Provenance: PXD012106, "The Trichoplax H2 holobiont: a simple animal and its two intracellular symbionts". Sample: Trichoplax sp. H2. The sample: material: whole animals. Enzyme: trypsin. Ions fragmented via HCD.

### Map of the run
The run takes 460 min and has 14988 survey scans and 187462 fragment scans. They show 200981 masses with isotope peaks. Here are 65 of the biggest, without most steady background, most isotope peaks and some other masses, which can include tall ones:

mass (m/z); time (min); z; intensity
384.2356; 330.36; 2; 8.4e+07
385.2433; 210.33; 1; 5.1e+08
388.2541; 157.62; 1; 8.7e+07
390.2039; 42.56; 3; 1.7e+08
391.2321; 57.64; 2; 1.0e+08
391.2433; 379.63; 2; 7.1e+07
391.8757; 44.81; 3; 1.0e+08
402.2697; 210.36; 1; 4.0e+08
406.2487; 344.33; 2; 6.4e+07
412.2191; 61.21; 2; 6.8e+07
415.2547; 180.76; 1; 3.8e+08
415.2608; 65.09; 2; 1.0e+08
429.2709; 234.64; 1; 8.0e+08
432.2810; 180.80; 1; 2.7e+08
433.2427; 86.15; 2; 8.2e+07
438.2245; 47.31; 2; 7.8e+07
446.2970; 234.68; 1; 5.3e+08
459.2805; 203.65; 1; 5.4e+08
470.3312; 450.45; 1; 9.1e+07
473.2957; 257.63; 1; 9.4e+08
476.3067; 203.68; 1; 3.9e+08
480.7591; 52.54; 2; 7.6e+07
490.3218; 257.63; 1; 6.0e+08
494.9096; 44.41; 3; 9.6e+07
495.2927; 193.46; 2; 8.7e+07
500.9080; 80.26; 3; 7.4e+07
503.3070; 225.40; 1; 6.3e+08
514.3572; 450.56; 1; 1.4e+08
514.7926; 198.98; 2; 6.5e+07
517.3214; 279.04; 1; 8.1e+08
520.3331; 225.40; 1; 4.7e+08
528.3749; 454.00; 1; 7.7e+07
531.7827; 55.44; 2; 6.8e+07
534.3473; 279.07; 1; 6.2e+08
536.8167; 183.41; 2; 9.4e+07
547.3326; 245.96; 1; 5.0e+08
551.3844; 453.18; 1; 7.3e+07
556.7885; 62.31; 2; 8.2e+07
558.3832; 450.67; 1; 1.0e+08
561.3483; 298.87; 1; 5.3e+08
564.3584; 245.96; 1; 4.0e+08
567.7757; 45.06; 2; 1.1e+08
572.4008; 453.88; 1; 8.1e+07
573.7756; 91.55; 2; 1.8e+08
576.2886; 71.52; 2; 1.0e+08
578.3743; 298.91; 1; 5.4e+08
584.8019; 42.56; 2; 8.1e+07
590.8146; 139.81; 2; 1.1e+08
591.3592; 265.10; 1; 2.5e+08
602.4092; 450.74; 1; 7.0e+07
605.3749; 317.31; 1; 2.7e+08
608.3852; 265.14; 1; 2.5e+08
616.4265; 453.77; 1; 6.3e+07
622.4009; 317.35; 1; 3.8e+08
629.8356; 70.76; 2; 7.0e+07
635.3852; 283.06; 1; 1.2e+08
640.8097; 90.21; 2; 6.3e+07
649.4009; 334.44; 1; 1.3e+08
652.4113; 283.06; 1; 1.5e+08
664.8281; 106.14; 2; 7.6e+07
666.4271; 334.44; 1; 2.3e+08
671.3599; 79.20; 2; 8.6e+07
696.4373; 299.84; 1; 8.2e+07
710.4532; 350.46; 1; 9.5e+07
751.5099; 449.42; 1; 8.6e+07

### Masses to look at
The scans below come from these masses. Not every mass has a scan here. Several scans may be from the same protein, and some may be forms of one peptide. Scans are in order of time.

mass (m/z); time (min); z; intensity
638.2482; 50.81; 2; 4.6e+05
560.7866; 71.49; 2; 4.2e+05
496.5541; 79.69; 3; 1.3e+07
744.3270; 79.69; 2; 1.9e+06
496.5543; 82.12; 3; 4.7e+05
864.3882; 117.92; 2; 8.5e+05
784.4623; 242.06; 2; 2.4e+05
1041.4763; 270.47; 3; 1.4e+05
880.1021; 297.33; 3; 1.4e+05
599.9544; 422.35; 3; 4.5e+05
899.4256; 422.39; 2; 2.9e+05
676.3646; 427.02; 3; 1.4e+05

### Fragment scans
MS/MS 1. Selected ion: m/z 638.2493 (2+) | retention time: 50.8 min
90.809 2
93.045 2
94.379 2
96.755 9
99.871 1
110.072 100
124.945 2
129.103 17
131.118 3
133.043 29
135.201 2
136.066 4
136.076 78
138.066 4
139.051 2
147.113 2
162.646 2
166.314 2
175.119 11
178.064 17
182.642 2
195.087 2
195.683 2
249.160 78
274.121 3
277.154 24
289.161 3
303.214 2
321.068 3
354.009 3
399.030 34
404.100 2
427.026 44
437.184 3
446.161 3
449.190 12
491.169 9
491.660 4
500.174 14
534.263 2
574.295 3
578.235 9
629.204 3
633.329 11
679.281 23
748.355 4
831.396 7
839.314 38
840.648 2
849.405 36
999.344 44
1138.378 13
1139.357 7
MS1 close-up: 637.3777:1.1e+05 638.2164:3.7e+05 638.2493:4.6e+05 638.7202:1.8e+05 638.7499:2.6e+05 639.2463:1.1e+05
Putative peptide: YLC(cam)C(cam)TEC(cam)NR
Certainty: secure
Competing matches: none found
Protein: 1-alkyl-2-acetylglycerophosphocholine esterase (TRIADDRAFT_58422, B3S293, Trichoplax adhaerens)
Fragment annotation: 133.043 imm C(cam), 136.076 imm Y, 175.119 y1, 249.160 a2, 274.121 internal LC(cam), 277.154 b2, 289.161 y2, 321.068 internal C(cam)C(cam), 437.184 b3, 449.190 y3, 491.169 y7-H2O++, 491.660 y7-NH3++, 500.174 y7++, 578.235 y4, 679.281 y5, 839.314 y6, 999.344 y7

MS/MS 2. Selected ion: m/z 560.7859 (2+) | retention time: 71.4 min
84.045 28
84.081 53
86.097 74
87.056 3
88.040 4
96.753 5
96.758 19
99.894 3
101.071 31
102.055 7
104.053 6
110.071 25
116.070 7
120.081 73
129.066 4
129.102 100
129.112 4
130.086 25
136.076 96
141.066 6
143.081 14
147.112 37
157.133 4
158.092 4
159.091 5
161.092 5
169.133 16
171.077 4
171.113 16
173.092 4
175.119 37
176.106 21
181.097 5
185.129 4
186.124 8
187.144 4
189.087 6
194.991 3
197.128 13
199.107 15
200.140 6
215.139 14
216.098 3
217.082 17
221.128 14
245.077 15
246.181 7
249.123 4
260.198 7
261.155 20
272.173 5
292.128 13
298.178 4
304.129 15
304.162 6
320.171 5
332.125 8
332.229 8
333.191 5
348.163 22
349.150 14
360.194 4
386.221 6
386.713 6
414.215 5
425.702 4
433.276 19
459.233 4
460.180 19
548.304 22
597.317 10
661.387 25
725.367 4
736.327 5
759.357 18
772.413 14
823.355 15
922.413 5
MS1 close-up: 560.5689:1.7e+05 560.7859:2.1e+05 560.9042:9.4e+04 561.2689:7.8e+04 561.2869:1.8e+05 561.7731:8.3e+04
Putative peptide: (pyro)-QGYQLDTGKK
Certainty: secure
Competing matches: none found
Protein: EGF-like domain-containing protein (TRIADDRAFT_33760, B3SD52, Trichoplax adhaerens)
Fragment annotation: 84.045 a1, 84.081 imm K-NH3, 86.097 imm L/I, 88.040 imm D, 101.071 imm Q, 129.102 y1-H2O, 130.086 y1-NH3, 136.076 imm Y, 141.066 a2, 147.112 y1, 304.129 a3, 332.125 b3, 332.229 y3, 349.150 internal GYQ, 386.221 y7-H2O++, 386.713 y7-NH3++, 433.276 y4, 460.180 b4, 548.304 y5, 661.387 y6, 772.413 y7-NH3

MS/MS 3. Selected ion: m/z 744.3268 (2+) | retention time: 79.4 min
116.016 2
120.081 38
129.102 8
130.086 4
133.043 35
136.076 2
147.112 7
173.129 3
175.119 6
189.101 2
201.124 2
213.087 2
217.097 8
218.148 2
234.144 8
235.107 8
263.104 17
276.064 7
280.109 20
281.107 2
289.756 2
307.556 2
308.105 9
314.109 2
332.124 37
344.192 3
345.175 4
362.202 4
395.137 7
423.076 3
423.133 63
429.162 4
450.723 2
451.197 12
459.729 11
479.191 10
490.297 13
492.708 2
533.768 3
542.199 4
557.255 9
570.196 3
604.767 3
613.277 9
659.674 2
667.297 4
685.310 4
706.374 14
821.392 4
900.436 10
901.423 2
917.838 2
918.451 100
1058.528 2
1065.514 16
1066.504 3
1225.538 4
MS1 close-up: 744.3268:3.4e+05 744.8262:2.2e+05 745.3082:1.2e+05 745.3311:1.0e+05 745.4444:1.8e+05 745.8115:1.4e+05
Putative peptide: FDC(cam)FPDTDKQSK
Certainty: secure
Competing matches: none found
Protein: P-type domain-containing protein (TRIADDRAFT_56703, B3RWC6, Trichoplax adhaerens)
Fragment annotation: 120.081 imm F, 129.102 y1-H2O, 130.086 y1-NH3, 133.043 imm C(cam), 147.112 y1, 213.087 internal PD, 234.144 y2, 235.107 a2, 263.104 b2, 276.064 internal DC(cam), 280.109 internal C(cam)F-CO, 308.105 internal C(cam)F, 344.192 y3-H2O, 345.175 y3-NH3, 362.202 y3, 395.137 a3, 423.133 b3, 429.162 internal PDTD, 450.723 y8-H2O++, 459.729 y8++, 490.297 y4, 557.255 internal PDTDK, 570.196 b4, 604.767 y10-NH3++, 613.277 y10++, 685.310 internal PDTDKQ, 706.374 y6, 821.392 y7, 900.436 y8-H2O, 901.423 y8-NH3, 918.451 y8, 1065.514 y9, 1225.538 y10

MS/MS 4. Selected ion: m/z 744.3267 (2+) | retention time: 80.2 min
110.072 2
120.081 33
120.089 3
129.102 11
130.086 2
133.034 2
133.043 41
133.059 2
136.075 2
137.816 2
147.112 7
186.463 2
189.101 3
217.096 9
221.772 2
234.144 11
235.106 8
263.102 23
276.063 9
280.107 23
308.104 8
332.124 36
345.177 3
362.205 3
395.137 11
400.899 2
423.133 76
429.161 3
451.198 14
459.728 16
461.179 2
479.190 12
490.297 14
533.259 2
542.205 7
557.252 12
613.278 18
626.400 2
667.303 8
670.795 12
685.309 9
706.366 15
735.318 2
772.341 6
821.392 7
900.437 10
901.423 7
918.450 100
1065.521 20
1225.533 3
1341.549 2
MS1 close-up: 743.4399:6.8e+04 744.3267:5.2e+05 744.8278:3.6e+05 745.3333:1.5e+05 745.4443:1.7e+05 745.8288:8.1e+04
Same precursor as scan 3. Recurring here: that scan's y4, y6, y7, y8, y8++, y9, y10 and y10++.
Putative peptide: FDC(cam)FPDTDKQSK
Certainty: secure
Competing matches: none found
Protein: P-type domain-containing protein (TRIADDRAFT_56703, B3RWC6, Trichoplax adhaerens)
Fragment annotation: 120.081 imm F, 129.102 y1-H2O, 130.086 y1-NH3, 133.043 imm C(cam), 147.112 y1, 234.144 y2, 235.106 a2, 263.102 b2, 276.063 internal DC(cam), 308.104 internal C(cam)F, 345.177 y3-NH3, 362.205 y3, 395.137 a3, 423.133 b3, 429.161 internal PDTD, 459.728 y8++, 490.297 y4, 533.259 y9++, 557.252 internal PDTDK, 613.278 y10++, 670.795 y11++, 685.309 internal PDTDKQ, 706.366 y6, 735.318 p-H2O++, 821.392 y7, 900.437 y8-H2O, 901.423 y8-NH3, 918.450 y8, 1065.521 y9, 1225.533 y10, 1341.549 b11

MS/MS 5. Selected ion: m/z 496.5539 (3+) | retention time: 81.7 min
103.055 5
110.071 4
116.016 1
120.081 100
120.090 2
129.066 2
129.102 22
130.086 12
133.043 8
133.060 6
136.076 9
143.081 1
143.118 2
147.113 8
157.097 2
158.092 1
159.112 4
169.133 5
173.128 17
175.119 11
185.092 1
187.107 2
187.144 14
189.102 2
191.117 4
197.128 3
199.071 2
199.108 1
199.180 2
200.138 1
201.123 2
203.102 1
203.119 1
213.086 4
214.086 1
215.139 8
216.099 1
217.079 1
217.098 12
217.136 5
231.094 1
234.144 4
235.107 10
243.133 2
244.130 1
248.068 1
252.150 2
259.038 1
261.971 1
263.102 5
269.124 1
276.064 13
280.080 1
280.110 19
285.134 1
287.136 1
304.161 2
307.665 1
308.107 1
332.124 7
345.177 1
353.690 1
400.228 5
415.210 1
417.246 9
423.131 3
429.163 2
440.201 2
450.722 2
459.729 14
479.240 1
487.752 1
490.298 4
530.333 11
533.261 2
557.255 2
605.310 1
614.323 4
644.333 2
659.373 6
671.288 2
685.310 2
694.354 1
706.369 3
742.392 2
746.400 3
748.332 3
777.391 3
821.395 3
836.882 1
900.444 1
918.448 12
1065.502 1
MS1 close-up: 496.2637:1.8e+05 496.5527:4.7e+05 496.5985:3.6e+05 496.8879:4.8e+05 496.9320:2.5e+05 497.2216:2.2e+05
The same neutral mass as scan 3, at another charge, but 2 min later. The peaks in common include scan 3's b3, y1, y2, y4, y6, y7, y8 and y8++.
Putative peptide: FDC(cam)FPDTDKQSK
Certainty: secure
Competing matches: none found
Protein: P-type domain-containing protein (TRIADDRAFT_56703, B3RWC6, Trichoplax adhaerens)
Fragment annotation: 120.081 imm F, 129.102 y1-H2O, 130.086 y1-NH3, 133.043 imm C(cam), 147.113 y1, 234.144 y2, 235.107 a2, 263.102 b2, 345.177 y3-NH3, 353.690 y6++, 423.131 b3, 429.163 internal PDTD, 450.722 y8-H2O++, 459.729 y8++, 490.298 y4, 533.261 y9++, 557.255 internal PDTDK, 685.310 internal PDTDKQ, 706.369 y6, 821.395 y7, 900.444 y8-H2O, 918.448 y8

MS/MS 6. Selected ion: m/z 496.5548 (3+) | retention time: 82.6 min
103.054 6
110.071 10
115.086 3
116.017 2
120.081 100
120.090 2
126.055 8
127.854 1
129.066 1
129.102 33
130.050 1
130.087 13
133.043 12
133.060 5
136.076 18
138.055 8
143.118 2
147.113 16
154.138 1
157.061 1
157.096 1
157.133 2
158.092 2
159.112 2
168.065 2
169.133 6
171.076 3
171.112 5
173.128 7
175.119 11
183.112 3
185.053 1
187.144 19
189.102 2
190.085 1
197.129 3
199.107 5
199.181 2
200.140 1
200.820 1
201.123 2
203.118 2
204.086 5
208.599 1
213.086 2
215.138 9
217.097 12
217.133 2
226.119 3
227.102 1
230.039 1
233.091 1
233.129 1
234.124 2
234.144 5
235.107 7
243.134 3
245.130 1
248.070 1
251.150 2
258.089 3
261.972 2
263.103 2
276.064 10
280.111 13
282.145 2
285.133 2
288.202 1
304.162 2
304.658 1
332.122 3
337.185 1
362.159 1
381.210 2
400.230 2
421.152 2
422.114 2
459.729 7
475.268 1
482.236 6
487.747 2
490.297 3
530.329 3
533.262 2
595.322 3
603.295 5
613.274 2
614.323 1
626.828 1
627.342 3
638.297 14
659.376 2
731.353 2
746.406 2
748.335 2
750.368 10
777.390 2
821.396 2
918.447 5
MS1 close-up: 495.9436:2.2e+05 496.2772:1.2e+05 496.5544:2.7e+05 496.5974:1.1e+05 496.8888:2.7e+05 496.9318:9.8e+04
Same precursor as scan 5. Shared peaks include that scan's b2, y1, y2, y4, y7, y8, y8++ and y9++.
Putative peptide: FDC(cam)FPDTDKQSK
Certainty: secure
Competing matches: none found
Protein: P-type domain-containing protein (TRIADDRAFT_56703, B3RWC6, Trichoplax adhaerens)
Fragment annotation: 120.081 imm F, 129.102 y1-H2O, 130.087 y1-NH3, 133.043 imm C(cam), 147.113 y1, 234.144 y2, 235.107 a2, 263.103 b2, 459.729 y8++, 490.297 y4, 533.262 y9++, 613.274 y10++, 821.396 y7, 918.447 y8

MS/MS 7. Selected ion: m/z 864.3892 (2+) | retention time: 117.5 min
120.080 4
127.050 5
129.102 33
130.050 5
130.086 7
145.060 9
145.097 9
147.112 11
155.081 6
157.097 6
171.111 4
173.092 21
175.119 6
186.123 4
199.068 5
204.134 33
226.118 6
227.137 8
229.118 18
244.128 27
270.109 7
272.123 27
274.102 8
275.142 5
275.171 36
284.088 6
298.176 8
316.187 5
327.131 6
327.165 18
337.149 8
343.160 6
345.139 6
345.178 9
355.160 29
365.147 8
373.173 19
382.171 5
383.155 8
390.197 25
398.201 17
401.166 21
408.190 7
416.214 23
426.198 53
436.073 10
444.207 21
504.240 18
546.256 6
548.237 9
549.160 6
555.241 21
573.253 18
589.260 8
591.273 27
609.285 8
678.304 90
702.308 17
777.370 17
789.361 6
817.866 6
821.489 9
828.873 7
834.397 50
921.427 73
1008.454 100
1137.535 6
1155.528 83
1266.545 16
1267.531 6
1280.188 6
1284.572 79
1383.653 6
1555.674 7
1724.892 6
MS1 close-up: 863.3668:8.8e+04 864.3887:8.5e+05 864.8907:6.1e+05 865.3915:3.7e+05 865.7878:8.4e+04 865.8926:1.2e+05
Putative peptide: unassigned

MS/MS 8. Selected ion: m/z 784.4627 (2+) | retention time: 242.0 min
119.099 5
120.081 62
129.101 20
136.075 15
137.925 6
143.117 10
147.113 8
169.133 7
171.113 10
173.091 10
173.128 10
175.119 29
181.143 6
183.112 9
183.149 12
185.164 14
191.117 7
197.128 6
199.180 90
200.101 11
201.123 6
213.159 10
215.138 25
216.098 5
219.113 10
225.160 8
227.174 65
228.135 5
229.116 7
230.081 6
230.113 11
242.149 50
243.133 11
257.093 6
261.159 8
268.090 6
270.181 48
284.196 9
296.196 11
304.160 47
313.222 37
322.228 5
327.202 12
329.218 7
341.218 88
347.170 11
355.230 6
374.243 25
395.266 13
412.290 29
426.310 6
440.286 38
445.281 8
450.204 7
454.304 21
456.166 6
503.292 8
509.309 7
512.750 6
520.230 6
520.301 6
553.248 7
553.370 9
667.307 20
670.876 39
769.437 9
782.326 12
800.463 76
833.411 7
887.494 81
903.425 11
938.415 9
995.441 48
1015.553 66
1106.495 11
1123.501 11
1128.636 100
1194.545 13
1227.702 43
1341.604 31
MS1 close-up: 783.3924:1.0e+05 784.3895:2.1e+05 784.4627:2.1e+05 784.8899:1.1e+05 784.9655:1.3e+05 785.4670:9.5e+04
Putative peptide: VGLAVLQSPSLQVTR
Certainty: secure
Competing matches: none found
Protein: CARD domain-containing protein (TRIADDRAFT_62397, B3SDN9, Trichoplax adhaerens)
Fragment annotation: 129.101 a2, 175.119 y1, 242.149 internal GLA, 270.181 b3, 284.196 internal LAV, 313.222 a4, 341.218 b4, 412.290 a5, 440.286 b5, 503.292 y4, 553.370 b6, 800.463 y7, 887.494 y8, 1015.553 y9, 1128.636 y10, 1227.702 y11
Probable second peptide in the scan: LIFAQGGVDFTDER [z=2] - 227.174 b2, 304.160 y2, 374.243 b3, 445.281 b4, 667.307 y5, 782.326 y6, 938.415 y8, 995.441 y9, 1123.501 y10, 1194.545 y11, 1341.604 y12

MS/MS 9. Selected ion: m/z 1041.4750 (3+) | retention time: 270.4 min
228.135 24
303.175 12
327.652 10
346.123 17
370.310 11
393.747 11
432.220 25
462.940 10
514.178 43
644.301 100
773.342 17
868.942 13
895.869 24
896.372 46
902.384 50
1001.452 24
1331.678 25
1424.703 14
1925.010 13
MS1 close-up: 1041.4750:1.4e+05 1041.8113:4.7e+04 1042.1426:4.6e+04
Putative peptide: not identified

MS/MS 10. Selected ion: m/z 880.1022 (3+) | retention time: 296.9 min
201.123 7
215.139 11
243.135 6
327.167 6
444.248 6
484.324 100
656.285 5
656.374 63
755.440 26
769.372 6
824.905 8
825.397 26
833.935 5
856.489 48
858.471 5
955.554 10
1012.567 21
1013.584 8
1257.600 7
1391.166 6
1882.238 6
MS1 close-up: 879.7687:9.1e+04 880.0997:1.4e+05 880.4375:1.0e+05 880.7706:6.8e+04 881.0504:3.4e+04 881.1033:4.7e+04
Putative peptide: not identified

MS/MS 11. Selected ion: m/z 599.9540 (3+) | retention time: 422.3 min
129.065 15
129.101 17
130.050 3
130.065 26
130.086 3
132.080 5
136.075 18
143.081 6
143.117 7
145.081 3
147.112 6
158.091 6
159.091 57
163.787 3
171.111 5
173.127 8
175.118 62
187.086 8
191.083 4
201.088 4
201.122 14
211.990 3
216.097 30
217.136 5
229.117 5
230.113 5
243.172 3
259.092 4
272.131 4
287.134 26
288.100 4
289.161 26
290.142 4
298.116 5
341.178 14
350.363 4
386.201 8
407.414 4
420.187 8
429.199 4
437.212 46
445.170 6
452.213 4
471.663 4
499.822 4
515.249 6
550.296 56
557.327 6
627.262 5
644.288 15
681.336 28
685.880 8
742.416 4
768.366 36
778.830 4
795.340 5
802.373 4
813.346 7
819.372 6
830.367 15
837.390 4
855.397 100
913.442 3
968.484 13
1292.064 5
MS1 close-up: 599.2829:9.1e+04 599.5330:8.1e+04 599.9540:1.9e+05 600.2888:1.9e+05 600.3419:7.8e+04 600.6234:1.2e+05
Putative peptide: TNAVEEWISSMIFDR
Certainty: secure
Competing matches: none found
Protein: 1-alkyl-2-acetylglycerophosphocholine esterase (TRIADDRAFT_58422, B3S293, Trichoplax adhaerens)
Fragment annotation: 143.117 internal AV-CO, 158.091 y1-NH3, 159.091 imm W, 171.111 internal AV, 173.127 internal IS-CO, 175.118 y1, 201.122 internal IS, 216.097 b2, 229.117 internal VE, 259.092 internal EE, 272.131 y2-H2O, 287.134 b3, 290.142 y2, 386.201 b4, 420.187 y3-NH3, 429.199 internal AVEE, 437.212 y3, 445.170 internal EEW, 515.249 b5, 550.296 y4, 627.262 b6-NH3, 644.288 b6, 681.336 y5, 768.366 y6, 802.373 a7, 830.367 b7, 837.390 y7-H2O, 855.397 y7, 968.484 y8

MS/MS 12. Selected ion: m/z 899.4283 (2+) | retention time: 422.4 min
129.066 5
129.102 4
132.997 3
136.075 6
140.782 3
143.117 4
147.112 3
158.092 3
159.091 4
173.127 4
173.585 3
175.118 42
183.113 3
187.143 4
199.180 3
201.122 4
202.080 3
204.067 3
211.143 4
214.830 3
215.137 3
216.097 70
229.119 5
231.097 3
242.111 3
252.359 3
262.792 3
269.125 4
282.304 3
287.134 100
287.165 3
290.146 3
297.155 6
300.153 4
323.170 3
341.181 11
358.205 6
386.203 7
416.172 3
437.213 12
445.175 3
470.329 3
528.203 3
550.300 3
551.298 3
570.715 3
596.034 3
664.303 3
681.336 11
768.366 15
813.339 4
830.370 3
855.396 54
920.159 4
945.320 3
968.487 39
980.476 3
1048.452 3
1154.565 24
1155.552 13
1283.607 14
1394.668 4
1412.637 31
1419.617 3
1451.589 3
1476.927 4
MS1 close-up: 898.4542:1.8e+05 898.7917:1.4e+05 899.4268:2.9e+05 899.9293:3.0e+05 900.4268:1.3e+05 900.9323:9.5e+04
Same neutral mass as scan 11, in a different charge state and at about the same time. Shared peaks include that scan's y1, y2, y3, y4, y5, y6, y7 and y8.
Putative peptide: TNAVEEWISSMIFDR
Certainty: secure
Competing matches: none found
Protein: 1-alkyl-2-acetylglycerophosphocholine esterase (TRIADDRAFT_58422, B3S293, Trichoplax adhaerens)
Fragment annotation: 158.092 y1-NH3, 159.091 imm W, 173.127 internal IS-CO, 175.118 y1, 183.113 internal IS-H2O, 201.122 internal IS, 216.097 b2, 229.119 internal VE, 269.125 b3-H2O, 287.134 b3, 290.146 y2, 300.153 internal AVE, 358.205 a4, 386.203 b4, 437.213 y3, 550.300 y4, 664.303 y5-NH3, 681.336 y5, 768.366 y6, 813.339 b7-NH3, 830.370 b7, 855.396 y7, 968.487 y8, 1154.565 y9, 1283.607 y10, 1412.637 y11

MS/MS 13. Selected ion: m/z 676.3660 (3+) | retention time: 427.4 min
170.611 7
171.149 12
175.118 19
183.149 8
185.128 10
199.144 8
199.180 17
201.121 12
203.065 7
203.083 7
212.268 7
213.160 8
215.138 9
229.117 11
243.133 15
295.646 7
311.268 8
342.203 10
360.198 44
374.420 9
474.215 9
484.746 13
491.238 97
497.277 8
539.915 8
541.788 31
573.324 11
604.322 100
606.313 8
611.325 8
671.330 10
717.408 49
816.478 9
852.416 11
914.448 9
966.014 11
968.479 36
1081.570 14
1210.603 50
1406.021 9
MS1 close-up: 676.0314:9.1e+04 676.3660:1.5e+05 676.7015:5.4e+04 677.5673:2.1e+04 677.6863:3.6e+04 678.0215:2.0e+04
Putative peptide: unassigned

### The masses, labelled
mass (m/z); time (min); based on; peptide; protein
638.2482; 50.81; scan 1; YLC(cam)C(cam)TEC(cam)NR; 1-alkyl-2-acetylglycerophosphocholine esterase (B3S293)
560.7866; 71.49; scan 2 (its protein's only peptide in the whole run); (pyro)-QGYQLDTGKK; EGF-like domain-containing protein (B3SD52) (rests on one peptide)
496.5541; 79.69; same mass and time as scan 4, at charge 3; FDC(cam)FPDTDKQSK; P-type domain-containing protein (B3RWC6)
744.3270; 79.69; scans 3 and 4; FDC(cam)FPDTDKQSK; P-type domain-containing protein (B3RWC6)
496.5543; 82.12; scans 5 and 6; FDC(cam)FPDTDKQSK; P-type domain-containing protein (B3RWC6)
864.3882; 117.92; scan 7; not assigned; -
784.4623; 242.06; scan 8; VGLAVLQSPSLQVTR; CARD domain-containing protein (B3SDN9)
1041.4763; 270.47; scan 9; not assigned; -
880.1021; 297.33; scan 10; not assigned; -
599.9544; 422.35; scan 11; TNAVEEWISSMIFDR; 1-alkyl-2-acetylglycerophosphocholine esterase (B3S293)
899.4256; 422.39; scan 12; TNAVEEWISSMIFDR; 1-alkyl-2-acetylglycerophosphocholine esterase (B3S293)
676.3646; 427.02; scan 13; not assigned; -

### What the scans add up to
- Scans 1, 11 and 12: 2 peptides of 1-alkyl-2-acetylglycerophosphocholine esterase (TRIADDRAFT_58422, B3S293, Trichoplax adhaerens). These scans cover residues 77-91 and 369-377 of its 415 residues.